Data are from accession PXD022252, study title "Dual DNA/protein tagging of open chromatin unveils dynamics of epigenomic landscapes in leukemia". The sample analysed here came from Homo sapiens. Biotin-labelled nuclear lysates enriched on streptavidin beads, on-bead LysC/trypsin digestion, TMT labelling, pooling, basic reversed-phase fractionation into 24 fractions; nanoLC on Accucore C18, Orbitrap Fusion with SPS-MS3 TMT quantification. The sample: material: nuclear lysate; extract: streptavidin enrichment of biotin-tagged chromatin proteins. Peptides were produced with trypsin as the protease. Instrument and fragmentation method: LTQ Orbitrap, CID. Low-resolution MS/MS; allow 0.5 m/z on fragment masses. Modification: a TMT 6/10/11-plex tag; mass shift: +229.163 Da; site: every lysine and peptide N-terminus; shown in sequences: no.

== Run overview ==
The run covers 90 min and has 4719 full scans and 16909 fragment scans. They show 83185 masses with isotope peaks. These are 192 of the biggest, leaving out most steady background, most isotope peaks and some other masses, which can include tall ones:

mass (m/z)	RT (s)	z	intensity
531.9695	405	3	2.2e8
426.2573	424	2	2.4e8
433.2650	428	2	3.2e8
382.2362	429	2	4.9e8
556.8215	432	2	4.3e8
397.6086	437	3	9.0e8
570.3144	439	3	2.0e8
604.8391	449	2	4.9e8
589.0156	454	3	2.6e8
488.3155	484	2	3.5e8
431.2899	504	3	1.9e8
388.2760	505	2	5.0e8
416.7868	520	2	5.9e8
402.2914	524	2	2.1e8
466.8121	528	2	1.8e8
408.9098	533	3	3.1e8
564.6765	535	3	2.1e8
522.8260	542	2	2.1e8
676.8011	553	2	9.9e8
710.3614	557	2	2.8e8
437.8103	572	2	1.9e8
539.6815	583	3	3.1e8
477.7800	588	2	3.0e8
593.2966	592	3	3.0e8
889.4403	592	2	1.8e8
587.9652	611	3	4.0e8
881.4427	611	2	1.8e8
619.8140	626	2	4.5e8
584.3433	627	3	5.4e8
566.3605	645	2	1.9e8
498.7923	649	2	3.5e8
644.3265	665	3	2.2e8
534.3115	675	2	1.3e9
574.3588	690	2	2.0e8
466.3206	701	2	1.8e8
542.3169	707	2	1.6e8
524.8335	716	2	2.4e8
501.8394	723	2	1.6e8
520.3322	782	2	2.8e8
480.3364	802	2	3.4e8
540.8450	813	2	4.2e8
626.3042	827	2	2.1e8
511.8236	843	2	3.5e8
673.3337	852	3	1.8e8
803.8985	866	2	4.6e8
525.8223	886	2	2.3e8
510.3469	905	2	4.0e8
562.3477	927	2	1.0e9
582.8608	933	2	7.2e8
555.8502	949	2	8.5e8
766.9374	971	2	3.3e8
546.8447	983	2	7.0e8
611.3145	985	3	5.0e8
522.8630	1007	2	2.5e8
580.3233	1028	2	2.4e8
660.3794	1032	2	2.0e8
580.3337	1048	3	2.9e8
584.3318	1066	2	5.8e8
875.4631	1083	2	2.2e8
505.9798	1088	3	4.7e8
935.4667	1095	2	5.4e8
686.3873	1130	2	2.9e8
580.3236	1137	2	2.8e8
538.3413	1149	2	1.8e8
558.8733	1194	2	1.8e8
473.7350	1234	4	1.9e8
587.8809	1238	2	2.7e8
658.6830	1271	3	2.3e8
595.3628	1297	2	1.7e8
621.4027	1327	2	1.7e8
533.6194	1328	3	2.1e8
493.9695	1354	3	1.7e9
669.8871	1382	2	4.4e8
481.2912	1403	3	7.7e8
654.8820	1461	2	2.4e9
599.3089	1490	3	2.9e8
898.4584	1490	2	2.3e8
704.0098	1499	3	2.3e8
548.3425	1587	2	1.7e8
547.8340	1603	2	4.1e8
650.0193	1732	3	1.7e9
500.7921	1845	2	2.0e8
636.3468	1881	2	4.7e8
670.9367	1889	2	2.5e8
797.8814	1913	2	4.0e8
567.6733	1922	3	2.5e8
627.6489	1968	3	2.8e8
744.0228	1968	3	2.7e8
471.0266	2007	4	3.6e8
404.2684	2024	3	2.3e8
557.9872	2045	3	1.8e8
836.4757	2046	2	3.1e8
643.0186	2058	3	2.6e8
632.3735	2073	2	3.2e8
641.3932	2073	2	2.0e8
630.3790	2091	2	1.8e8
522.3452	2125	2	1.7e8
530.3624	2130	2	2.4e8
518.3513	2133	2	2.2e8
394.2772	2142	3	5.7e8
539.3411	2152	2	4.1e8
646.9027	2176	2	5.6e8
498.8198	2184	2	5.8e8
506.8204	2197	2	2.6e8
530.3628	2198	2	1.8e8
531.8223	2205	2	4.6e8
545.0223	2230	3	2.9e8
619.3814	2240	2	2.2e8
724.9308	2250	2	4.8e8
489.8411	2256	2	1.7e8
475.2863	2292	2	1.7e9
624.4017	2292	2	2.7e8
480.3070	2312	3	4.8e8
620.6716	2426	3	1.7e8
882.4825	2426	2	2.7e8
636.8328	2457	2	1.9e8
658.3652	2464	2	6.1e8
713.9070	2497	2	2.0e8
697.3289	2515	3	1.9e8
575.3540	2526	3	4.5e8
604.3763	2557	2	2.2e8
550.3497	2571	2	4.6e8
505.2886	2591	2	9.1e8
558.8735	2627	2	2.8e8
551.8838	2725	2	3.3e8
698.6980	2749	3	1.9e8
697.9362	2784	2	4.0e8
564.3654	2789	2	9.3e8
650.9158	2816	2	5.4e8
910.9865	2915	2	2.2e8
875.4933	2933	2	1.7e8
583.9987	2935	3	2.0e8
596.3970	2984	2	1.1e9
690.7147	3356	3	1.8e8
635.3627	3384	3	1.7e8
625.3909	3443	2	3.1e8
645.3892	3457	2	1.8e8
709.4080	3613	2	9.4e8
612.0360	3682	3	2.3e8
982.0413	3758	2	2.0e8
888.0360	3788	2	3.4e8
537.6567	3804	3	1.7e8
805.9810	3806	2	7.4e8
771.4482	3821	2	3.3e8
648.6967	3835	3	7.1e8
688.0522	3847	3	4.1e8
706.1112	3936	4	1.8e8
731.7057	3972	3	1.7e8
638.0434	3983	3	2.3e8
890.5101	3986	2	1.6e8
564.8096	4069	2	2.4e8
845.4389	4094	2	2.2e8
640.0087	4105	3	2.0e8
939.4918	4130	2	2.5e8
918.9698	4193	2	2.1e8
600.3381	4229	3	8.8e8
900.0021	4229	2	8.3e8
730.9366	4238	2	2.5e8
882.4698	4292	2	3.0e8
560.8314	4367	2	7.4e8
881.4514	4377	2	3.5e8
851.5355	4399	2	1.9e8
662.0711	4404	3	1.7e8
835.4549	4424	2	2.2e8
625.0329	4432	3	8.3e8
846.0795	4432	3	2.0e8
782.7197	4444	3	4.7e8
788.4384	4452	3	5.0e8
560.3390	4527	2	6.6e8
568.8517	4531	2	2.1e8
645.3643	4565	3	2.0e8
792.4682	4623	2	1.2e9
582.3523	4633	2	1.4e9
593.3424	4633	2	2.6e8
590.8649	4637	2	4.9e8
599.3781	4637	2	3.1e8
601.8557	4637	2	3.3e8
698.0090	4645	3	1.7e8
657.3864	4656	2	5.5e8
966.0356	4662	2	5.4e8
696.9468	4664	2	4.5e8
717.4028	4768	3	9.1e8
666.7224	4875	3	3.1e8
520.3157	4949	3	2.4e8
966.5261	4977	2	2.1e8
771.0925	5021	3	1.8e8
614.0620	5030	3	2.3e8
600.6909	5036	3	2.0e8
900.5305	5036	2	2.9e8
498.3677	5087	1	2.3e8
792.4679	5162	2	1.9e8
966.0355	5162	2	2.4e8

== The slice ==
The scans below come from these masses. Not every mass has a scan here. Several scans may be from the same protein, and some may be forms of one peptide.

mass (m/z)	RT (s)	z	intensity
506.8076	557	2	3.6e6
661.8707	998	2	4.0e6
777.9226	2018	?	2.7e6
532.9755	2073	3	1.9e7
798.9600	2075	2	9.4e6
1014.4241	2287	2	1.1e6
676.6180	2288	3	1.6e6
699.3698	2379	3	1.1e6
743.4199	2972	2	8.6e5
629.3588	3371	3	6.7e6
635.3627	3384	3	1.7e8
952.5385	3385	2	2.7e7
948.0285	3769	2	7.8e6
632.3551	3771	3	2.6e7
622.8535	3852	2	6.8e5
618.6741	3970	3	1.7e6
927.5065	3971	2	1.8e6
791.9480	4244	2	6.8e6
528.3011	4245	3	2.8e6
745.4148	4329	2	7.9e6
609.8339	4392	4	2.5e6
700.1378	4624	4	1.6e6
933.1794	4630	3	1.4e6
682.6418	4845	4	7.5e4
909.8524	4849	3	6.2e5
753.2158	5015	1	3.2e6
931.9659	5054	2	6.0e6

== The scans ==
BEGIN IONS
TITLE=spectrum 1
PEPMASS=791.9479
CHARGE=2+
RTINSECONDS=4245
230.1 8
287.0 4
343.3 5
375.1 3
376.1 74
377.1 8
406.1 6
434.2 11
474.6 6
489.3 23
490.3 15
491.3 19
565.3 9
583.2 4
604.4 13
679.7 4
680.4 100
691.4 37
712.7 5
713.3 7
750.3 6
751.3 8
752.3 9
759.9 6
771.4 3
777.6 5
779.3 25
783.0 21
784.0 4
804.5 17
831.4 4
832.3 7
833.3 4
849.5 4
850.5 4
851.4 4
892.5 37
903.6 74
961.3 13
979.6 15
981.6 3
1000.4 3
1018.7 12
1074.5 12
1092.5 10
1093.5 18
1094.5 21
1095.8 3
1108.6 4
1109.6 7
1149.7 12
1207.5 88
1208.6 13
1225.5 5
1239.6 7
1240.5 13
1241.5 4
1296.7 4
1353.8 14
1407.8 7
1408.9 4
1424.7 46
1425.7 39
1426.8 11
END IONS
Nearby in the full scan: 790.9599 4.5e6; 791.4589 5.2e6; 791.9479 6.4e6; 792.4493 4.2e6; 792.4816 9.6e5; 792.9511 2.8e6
Fragment assignments: y1 +K (376.1), y2 +D (491.3), y3 +I (604.4), y4 +S (691.4), y5 +I (804.5), y6 +V (903.6), y7 +D (1018.7), y8 +M (1149.7), y9 +F (1296.7), b2 +GF (434.2), b3 +M (565.3), b4 +D (680.4), b5 +V (779.3), b6 +I (892.5), b7 +S (979.6), b8 +I (1092.5), b9 +D (1207.5), b8-H2O (1074.5), prec-H2O++ (783.0), y1 13C (377.1), b9 13C (1208.6)
Shortlist: {"GFMDVISIDK": "firm, 99%"}

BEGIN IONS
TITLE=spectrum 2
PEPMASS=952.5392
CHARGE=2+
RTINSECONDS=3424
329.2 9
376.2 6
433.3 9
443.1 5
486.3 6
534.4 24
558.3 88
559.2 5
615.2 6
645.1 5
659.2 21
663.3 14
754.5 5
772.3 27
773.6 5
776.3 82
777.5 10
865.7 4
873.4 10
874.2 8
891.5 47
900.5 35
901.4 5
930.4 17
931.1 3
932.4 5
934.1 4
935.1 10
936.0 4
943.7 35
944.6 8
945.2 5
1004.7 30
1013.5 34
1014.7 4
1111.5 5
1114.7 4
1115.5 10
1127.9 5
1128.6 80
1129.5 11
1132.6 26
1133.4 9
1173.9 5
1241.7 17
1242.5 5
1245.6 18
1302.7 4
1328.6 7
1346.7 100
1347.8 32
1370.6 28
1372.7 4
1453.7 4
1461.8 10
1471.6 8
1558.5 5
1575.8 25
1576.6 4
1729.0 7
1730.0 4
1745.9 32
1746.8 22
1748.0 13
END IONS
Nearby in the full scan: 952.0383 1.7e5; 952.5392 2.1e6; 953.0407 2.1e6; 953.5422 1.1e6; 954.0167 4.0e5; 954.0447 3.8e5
Fragment assignments: y1 +K (376.2), y2 +G (433.3), y3 +T (534.4), y4 +E (663.3), y5 +L (776.3), y6 +D (891.5), y7 +I (1004.7), y8 +Q (1132.6), y9 +I (1245.6), y10 +T (1346.7), y11 +D (1461.8), y12 +N (1575.8), b1 +V (329.2), b2 +N (443.1), b3 +D (558.3), b4 +T (659.2), b5 +I (772.3), b6 +Q (900.5), b7 +I (1013.5), b8 +D (1128.6), b9 +L (1241.7), b10 +E (1370.6), b11 +T (1471.6), y6-H2O (873.4), y8-H2O (1114.7), y8-NH3 (1115.5), y10-H2O (1328.6), b5-H2O (754.5), b8-NH3 (1111.5), b11-H2O (1453.7), prec-H2O++ (943.7), b3 13C (559.2), y5 13C (777.5), b6 13C (901.4), b7 13C (1014.7), b8 13C (1129.5), y10 13C (1347.8), y12 13C (1576.6)
Shortlist: {"VNDTIQIDLETGK": "firm, 99%"}

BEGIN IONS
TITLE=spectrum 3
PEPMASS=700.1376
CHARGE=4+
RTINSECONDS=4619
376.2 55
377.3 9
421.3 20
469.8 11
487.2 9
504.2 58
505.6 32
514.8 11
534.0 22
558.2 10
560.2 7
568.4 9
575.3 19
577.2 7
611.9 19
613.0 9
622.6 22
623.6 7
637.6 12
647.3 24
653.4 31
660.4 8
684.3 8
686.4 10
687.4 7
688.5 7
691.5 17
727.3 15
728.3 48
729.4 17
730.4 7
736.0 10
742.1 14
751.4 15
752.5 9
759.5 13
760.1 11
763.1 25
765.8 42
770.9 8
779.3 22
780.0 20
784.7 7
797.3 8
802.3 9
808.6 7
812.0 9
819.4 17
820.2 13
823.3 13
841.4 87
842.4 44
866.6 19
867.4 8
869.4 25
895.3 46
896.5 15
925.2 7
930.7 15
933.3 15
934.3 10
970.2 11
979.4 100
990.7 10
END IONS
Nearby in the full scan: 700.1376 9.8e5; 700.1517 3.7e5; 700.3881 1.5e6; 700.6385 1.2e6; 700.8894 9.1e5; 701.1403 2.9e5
Fragment assignments: y1 +K (376.2), y2 +Q (504.2), y3 +A (575.3), y5 +DE (819.4), y12++ (779.3), y14++ +SS (866.6), y15++ +G (895.3), y16++ +A (930.7), y17++ +P (979.4), b5 (728.3), b6 +L (841.4), b14++ (763.1), b17++ +LVE (933.3), y2-NH3 (487.2), y5-NH3 (802.3), b11-H2O++ (611.9), y1 13C (377.3), b5 13C (729.4), b6 13C (842.4)
Shortlist: {"AQIADLPAGSSGNILVELDEAQK": "firm, 99%"}

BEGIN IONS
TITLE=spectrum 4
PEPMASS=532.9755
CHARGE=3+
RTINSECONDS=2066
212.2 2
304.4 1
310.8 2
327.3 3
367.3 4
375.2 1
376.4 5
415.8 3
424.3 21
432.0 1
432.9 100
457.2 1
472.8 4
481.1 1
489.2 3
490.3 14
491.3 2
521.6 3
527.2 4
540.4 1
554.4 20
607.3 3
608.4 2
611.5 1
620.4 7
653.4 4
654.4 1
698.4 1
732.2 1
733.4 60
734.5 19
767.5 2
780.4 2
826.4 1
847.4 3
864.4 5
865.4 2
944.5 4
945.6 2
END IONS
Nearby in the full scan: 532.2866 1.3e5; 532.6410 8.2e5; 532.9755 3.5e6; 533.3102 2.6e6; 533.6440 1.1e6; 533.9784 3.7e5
Fragment assignments: y1 +K (376.4), y2 +N (490.3), y3 +Y (653.4), y3++ (327.3), y4 +N (767.5), y5 +P (864.4), y5++ (432.9), y6++ +I (489.2), b4 (733.4), b4++ (367.3), b5++ +P (415.8), b6 +N (944.5), b6++ (472.8), b7++ +Y (554.4), prec-H2O+++ (527.2), y2 13C (491.3), y3 13C (654.4), b4 13C (734.5), y5 13C (865.4), b6 13C (945.6)
Shortlist: {"QVYIPNYNK": "firm, 99%"}

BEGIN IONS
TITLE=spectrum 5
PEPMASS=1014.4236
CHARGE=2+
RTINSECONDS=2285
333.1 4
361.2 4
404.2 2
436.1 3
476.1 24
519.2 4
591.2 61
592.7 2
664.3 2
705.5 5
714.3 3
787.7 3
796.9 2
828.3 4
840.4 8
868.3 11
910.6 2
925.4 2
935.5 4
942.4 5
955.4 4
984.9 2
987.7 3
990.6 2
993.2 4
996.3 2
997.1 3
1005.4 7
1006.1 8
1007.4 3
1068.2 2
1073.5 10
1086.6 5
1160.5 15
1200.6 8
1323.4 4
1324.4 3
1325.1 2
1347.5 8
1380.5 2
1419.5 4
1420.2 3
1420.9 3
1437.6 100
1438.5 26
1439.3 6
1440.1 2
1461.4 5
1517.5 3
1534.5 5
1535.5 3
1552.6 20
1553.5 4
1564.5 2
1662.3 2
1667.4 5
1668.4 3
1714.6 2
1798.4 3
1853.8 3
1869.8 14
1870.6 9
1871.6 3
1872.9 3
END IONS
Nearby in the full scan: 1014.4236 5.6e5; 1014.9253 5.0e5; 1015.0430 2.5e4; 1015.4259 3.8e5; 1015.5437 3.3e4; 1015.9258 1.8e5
Fragment assignments: y4 (436.1), y7 +FNM (828.3), y8 +N (942.4), y9 +M (1073.5), y10 +S (1160.5), y11 +Y (1323.4), y12 +G (1380.5), y13 +G (1437.6), y14 +D (1552.6), b1 +M (361.2), b2 +D (476.1), b3 +D (591.2), b5 +GG (705.5), b6 +Y (868.3), b7 +S (955.4), b8 +M (1086.6), b9 +N (1200.6), b10 +F (1347.5), b15 (1853.8), y6-NH3 (664.3), y8-NH3 (925.4), y13-H2O (1419.5), y14-H2O (1534.5), a1 (333.1), a6 (840.4), a12 (1564.5), prec-H2O++ (1005.4), y11 13C (1324.4), y13 13C (1438.5), y14 13C (1553.5)
Shortlist: {"MDDGGYSMNFNMSSSR": "firm, 99%"}

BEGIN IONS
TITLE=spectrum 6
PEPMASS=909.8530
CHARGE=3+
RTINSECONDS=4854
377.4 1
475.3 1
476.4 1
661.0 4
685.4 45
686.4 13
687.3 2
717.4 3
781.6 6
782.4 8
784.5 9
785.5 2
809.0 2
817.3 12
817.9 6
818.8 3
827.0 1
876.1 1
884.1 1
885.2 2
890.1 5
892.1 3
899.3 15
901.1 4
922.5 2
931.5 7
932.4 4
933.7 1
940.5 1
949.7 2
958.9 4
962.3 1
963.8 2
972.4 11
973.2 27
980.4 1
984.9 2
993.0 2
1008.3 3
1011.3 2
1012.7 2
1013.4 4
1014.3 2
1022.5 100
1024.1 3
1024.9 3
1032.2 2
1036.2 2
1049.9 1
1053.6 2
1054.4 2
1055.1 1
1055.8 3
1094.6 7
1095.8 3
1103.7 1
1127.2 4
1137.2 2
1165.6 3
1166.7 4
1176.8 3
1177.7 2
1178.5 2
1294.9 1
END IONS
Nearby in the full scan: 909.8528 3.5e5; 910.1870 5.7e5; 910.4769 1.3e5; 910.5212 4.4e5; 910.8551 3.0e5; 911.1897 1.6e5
Fragment assignments: y4 (685.4), y5 +V (784.5), y6 +F (931.5), y7 +Y (1094.6), y8 +A (1165.6), b7 (1053.6), b10++ +PVA (661.0), b11++ +L (717.4), b12++ +E (782.4), b13++ +A (817.3), b14++ +Y (899.3), b15++ +F (972.4), b16++ +V (1022.5), b18++ +PL (1127.2), y5 13C (785.5), y6 13C (932.4), b7 13C (1054.4)
Shortlist: {"QISQEHTPVALEAYFVPLVK": "firm, 99%"}

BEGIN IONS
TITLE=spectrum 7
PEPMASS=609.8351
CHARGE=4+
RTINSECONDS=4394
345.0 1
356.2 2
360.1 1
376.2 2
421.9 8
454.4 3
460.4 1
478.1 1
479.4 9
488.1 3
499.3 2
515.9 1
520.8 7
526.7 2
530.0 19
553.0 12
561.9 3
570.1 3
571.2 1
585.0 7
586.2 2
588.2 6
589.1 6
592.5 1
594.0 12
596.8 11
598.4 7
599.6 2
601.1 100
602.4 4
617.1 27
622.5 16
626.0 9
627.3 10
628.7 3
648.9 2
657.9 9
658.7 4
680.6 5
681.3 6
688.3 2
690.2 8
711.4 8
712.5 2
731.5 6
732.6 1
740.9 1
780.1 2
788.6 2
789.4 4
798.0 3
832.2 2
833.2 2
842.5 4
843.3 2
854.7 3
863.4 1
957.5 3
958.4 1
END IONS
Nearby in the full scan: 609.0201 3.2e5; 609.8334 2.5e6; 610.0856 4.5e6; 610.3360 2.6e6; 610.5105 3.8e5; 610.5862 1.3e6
Fragment assignments: y10++ (626.0), y13++ +DTQ (798.0), b4 (598.4), b5 +L (711.4), b8++ +MDT (530.0), b9++ +Q (594.0), b10++ +G (622.5), b11++ +A (657.9), y4-H2O (627.3), b7++ or y7-H2O++ (479.4), y10-H2O++ or y10-NH3++ (617.1), b4 13C (599.6), b5 13C (712.5)
Shortlist: {"VAVVLMDTQGAFDSQST(-h2o)VK": "tentative, 45%", "VAVVLMDTQGAFDSQS(-h2o)TVK": "speculative, 30%", "VAVVLMDTQGAFDS(-h2o)QSTVK": "speculative, 5%", "VAVVLMDTQGAFD(-h2o)SQSTVK": "speculative, 5%"}
The doubt is over which residue is modified.

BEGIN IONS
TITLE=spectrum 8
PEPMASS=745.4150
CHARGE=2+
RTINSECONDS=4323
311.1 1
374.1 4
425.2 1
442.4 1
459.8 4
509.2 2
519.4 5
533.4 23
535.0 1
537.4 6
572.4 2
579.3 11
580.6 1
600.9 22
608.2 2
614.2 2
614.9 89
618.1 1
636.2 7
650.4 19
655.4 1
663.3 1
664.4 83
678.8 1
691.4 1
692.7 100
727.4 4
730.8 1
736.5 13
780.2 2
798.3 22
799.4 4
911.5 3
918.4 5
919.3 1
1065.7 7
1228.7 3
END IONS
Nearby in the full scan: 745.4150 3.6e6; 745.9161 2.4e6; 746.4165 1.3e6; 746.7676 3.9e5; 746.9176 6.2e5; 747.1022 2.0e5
Fragment assignments: y4 (425.2), y7 +PEF (798.3), y8 +I (911.5), b3 +VLH (579.3), b6 +IPE (918.4), b6++ (459.8), b7 +F (1065.7), b7++ (533.4), b8 +Y (1228.7), b8++ (614.9), y7-H2O (780.2), b9++ or a4 (664.4), b4 or b10++ (692.7), prec-H2O++ (736.5), y7 13C (799.4), b6 13C (919.3)
Shortlist: {"VLHIPEFYVGS": "firm, 99%"}

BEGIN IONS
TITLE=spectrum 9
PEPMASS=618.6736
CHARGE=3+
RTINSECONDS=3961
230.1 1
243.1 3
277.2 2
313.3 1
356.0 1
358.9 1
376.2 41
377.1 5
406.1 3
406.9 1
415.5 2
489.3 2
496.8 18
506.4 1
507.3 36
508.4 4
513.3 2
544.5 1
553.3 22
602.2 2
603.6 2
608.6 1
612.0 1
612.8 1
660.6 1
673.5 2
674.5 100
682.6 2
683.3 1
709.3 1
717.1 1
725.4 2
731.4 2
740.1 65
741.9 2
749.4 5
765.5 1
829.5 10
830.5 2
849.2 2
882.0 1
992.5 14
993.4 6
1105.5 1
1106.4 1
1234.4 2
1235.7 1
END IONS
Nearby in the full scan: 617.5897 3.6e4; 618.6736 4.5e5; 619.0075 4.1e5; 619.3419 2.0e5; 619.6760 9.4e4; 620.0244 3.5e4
Fragment assignments: y1 +K (376.2), y2 +M (507.3), y4 +EL (749.4), b5 (829.5), b5++ (415.5), b6 +Y (992.5), b6++ (496.8), b7++ +L (553.3), b9++ +EL (674.5), b10++ +M (740.1), y2-H2O (489.3), y3-H2O (602.2), b5-H2O++ (406.1), y1 13C (377.1), y2 13C (508.4), b5 13C (830.5), b6 13C (993.4)
Shortlist: {"ENNELYLELMK": "firm, 99%"}

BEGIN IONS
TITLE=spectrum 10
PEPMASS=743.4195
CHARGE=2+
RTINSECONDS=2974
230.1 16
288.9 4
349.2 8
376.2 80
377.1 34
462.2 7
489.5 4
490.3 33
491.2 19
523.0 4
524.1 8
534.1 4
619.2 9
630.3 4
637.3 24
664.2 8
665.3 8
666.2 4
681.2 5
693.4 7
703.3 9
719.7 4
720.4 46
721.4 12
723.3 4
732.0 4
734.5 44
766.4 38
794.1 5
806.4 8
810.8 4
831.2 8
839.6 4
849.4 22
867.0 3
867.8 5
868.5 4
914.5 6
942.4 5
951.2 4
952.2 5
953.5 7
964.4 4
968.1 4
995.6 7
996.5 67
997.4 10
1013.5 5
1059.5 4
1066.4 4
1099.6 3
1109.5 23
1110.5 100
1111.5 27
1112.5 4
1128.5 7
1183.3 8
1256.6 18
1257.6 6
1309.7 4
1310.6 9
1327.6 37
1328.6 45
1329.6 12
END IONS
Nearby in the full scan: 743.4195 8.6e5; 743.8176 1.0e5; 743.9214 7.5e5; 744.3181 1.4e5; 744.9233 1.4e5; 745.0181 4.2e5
Fragment assignments: y1 +K (376.2), y3 +QD (619.2), y4 +F (766.4), y6 +TE (996.5), y7 +L (1109.5), b2 +FL (490.3), b4 +TE (720.4), b6 +FQ (995.6), b7 +D (1110.5), b4-NH3 (703.3), b5-H2O (849.4), a1 (349.2), a2 (462.2), prec-H2O++ (734.5), b4 13C (721.4), y6 13C (997.4), b7 13C (1111.5)
Shortlist: {"FLTEFQDK": "firm, 98%"}

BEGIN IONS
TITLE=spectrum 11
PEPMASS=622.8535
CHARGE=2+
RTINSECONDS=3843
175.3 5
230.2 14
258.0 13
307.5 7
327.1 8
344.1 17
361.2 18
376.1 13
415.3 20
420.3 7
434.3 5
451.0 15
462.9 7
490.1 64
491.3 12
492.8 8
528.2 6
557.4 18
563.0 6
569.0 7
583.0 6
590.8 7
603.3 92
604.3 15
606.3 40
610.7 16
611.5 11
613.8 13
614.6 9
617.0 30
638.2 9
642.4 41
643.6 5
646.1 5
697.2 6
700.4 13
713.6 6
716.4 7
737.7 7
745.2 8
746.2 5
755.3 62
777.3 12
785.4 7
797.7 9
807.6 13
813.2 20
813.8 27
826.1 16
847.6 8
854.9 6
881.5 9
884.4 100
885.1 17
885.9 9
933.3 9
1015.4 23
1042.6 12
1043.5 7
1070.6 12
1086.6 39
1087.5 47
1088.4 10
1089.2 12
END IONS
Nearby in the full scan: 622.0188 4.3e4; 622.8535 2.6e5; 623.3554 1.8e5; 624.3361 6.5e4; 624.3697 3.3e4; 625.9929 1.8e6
Fragment assignments: y1 +R (175.3), y5 (642.4), y6 +I (755.3), y7 +E (884.4), b2 +ME (490.1), b3 +I (603.3), b4 +P (700.4), b7 +IAW (1070.6), y2-NH3 (344.1), y4-NH3 (528.2), a5 (785.4), a7 (1042.6), y2 or b1 (361.2), prec-H2O++ (613.8), b2 13C (491.3), b3 13C (604.3)
Shortlist: {"MEIPIAWR": "firm, 99%"}

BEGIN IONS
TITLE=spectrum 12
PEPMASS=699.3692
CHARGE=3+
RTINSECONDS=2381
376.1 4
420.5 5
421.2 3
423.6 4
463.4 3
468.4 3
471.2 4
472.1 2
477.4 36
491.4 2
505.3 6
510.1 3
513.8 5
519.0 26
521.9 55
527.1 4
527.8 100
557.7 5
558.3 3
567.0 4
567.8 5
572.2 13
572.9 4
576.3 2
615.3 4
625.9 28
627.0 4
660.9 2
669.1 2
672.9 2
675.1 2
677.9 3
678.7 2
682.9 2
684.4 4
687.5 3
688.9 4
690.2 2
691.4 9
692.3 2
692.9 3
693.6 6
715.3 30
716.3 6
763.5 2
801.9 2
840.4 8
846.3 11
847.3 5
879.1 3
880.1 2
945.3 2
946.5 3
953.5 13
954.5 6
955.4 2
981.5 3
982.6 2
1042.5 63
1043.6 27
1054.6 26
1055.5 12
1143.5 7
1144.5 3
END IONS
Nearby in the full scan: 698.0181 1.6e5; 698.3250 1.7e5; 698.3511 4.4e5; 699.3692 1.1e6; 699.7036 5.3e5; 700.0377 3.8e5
Fragment assignments: y6 (715.3), y7 +M (846.3), y9 +PV (1042.5), y9++ (521.9), y10 +T (1143.5), y10++ (572.2), y12++ +QI (692.9), b3 +IQS (558.3), b4 +G (615.3), b6 +PQ (840.4), b7 +I (953.5), b7++ (477.4), b8 +T (1054.6), b8++ (527.8), b10++ +PV (625.9), b11++ +M (691.4), b8-H2O++ (519.0), y6 13C (716.3), y7 13C (847.3), b7 13C (954.5), y9 13C (1043.6), b8 13C (1055.5), y10 13C (1144.5)
Shortlist: {"IQSGPQITPVMPENAER": "firm, 99%"}

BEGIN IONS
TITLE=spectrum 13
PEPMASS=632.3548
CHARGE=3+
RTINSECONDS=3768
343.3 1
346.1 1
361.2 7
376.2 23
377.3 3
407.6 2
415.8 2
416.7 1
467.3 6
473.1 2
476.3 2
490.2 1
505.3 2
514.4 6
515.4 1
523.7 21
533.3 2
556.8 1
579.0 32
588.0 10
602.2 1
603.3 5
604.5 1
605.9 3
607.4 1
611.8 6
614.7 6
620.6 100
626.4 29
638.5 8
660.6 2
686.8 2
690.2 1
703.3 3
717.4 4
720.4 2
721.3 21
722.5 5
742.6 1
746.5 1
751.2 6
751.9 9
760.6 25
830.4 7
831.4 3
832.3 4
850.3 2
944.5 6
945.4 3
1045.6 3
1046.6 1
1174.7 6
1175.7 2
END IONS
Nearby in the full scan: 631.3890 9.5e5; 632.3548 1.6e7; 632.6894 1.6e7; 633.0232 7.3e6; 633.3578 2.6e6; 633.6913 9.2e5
Fragment assignments: y1 +K (376.2), y4 +TN(deam)E (721.3), y4++ (361.2), b3 +LFI (603.3), b5 +GG (717.4), b6 +L (830.4), b7 +N (944.5), b8 +T (1045.6), b8++ (523.7), b9 +E (1174.7), b9++ (588.0), b12++ +TN(deam)E (760.6), y5-H2O (832.3), y6-H2O++ (467.3), b8-H2O++ (514.4), b9-H2O++ (579.0), b12-H2O++ or b12-NH3++ (751.9), prec-H2O+++ (626.4), y1 13C (377.3), b3 13C (604.5), y4 13C (722.5), b6 13C (831.4), b7 13C (945.4), b8 13C (1046.6), b9 13C (1175.7)
Shortlist: {"LFIGGLNTETN(deam)EK": "good, 95%"}

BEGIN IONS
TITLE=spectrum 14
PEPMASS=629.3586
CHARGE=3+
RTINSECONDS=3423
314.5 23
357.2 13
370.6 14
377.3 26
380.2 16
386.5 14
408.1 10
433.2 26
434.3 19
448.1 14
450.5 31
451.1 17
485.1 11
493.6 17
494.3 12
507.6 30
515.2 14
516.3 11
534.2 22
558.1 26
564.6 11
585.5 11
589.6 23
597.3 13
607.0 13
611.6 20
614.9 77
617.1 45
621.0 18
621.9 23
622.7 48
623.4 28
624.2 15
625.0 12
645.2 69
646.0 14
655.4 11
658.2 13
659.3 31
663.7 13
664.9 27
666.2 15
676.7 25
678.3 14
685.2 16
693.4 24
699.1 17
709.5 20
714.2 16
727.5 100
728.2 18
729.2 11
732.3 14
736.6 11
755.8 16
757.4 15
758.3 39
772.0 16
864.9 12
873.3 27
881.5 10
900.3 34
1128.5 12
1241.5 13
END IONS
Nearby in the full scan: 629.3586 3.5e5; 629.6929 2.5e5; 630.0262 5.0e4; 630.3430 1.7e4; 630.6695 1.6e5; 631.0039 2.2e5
Compared with scan 2, this peptide measures about 18.01 Da lighter. Shared peaks include scan 2's b4, b6, b8, b9, y2 and y3. Shifted by that mass: that scan's y4 to 645.2, y5 to 758.3, y6 to 873.3.
Fragment assignments: y2 +GK (433.2), y3 +T (534.2), y4 +E(-h2o) (645.2), y5 +L (758.3), y6 +D (873.3), y7++ +I (493.6), y10++ +TIQ (664.9), b4 (659.3), b6 +IQ (900.3), b6++ (450.5), b7++ +I (507.6), b8 +D (1128.5), b8++ (564.6), b9 +L (1241.5), b10++ +E(-h2o) (676.7), b11++ +T (727.5), b12++ +G (755.8), b3 or y8++ (558.1), prec-H2O+++ (623.4)
Shortlist: {"VNDTIQIDLE(-h2o)TGK": "fair, 80%", "VNDTIQIDLET(-h2o)GK": "speculative, 10%"}
The doubt is over which residue is modified.

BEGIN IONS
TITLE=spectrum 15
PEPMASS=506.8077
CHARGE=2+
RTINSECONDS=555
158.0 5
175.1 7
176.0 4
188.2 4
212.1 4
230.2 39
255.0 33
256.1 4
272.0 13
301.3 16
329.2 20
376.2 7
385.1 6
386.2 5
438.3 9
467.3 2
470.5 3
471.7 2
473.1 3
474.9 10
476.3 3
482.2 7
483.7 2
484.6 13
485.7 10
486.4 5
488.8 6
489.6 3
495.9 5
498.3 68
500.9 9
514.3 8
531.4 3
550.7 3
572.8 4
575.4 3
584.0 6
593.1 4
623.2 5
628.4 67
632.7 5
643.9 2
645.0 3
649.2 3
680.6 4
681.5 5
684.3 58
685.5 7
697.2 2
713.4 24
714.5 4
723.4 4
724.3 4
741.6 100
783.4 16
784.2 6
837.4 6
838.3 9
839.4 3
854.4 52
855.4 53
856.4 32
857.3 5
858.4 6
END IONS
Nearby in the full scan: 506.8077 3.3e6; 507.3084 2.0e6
Fragment assignments: y1 +R (175.1), y2 +P (272.0), y6 (684.3), b1 +V (329.2), b3 +GQ (514.3), b4 +N (628.4), b5 +L (741.6), b6 +P (838.3), y4-NH3 (482.2), b5-H2O (723.4), a1 (301.3), a3 (486.4), a5 (713.4), prec-H2O++ (498.3), y6 13C (685.5), b6 13C (839.4)
Shortlist: {"VGQNLPR": "good, 95%"}

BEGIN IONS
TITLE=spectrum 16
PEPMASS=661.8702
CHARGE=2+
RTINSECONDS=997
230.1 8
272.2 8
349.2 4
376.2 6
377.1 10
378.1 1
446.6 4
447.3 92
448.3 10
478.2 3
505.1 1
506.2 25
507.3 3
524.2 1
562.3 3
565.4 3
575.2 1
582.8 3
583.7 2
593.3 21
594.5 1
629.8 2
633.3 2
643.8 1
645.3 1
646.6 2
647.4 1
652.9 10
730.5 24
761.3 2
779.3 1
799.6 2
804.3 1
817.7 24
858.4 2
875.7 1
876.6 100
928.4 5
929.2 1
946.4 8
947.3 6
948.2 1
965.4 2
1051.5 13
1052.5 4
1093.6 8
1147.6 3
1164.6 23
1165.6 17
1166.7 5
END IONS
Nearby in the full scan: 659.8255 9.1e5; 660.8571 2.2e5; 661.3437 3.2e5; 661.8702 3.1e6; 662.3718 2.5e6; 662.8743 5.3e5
Fragment assignments: y1 +K (376.2), y2 +A (447.3), y3 +D (562.3), y4 +A (633.3), y5 +P (730.5), y6 +S (817.7), y7 +E (946.4), b1 +F (377.1), b2 +E (506.2), b3 +S (593.3), b5 +PA (761.3), b6 +D (876.6), y7-H2O (928.4), a1 (349.2), a2 (478.2), a3 (565.4), prec-H2O++ (652.9), b1 13C (378.1), y2 13C (448.3), b2 13C (507.3), b3 13C (594.5), y7-H2O 13C (929.2)
Shortlist: {"FESPADAK": "firm, 99%"}

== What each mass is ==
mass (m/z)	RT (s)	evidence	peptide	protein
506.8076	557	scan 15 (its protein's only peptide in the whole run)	VGQNLPR	AAR2 (rests on one peptide)
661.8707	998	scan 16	FESPADAK	RBMX (or a close relative)
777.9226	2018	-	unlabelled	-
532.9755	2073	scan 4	QVYIPNYNK	MTA1
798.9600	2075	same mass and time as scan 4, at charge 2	QVYIPNYNK	MTA1
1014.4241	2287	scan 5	MDDGGYSMNFNMSSSR	RBMX (or a close relative)
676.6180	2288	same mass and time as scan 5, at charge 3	MDDGGYSMNFNMSSSR	RBMX (or a close relative)
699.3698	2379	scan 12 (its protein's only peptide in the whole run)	IQSGPQITPVMPENAER	RESF1 (rests on one peptide)
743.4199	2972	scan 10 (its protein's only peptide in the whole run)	FLTEFQDK	HTRA3 (rests on one peptide)
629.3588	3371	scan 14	VNDTIQIDLE(-h2o)TGK (site uncertain)	RPS4X
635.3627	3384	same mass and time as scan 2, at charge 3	VNDTIQIDLETGK	RPS4X
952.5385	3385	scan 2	VNDTIQIDLETGK	RPS4X
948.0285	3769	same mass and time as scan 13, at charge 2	LFIGGLNTETN(deam)EK	RBMX (or a close relative)
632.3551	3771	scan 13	LFIGGLNTETN(deam)EK	RBMX (or a close relative)
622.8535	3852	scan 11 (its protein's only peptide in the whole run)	MEIPIAWR	SMG1 (rests on one peptide)
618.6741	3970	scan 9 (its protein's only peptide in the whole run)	ENNELYLELMK	CEP135 (rests on one peptide)
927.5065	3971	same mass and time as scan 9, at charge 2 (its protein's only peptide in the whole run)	ENNELYLELMK	CEP135 (rests on one peptide)
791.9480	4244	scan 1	GFMDVISIDK	RPS4X
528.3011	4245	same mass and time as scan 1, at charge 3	GFMDVISIDK	RPS4X
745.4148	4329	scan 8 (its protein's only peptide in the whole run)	VLHIPEFYVGS	MRPL19 (rests on one peptide)
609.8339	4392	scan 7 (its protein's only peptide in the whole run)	VAVVLMDTQGAFDSQST(-h2o)VK (site uncertain)	ATL3 (rests on one peptide)
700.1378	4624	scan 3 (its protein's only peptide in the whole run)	AQIADLPAGSSGNILVELDEAQK	BTAF1 (rests on one peptide)
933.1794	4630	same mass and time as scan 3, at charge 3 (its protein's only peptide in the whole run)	AQIADLPAGSSGNILVELDEAQK	BTAF1 (rests on one peptide)
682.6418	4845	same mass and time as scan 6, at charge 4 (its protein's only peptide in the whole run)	QISQEHTPVALEAYFVPLVK	PPP2R1B (rests on one peptide)
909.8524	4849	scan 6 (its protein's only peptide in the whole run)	QISQEHTPVALEAYFVPLVK	PPP2R1B (rests on one peptide)
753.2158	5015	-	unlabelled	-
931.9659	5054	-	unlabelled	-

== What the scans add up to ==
- Scans 1, 2 and 14: 2 peptides of Small ribosomal subunit protein eS4, X isoform (RPS4X, P62701). These scans cover residues 85-94 and 156-168 of its 263 residues.
- Scans 5, 13 and 16: 3 peptides of RNA-binding motif protein, X chromosome (RBMX, P38159). These scans cover residues 10-22, 56-63 and 129-144 of its 391 residues. Each could also come from a close relative.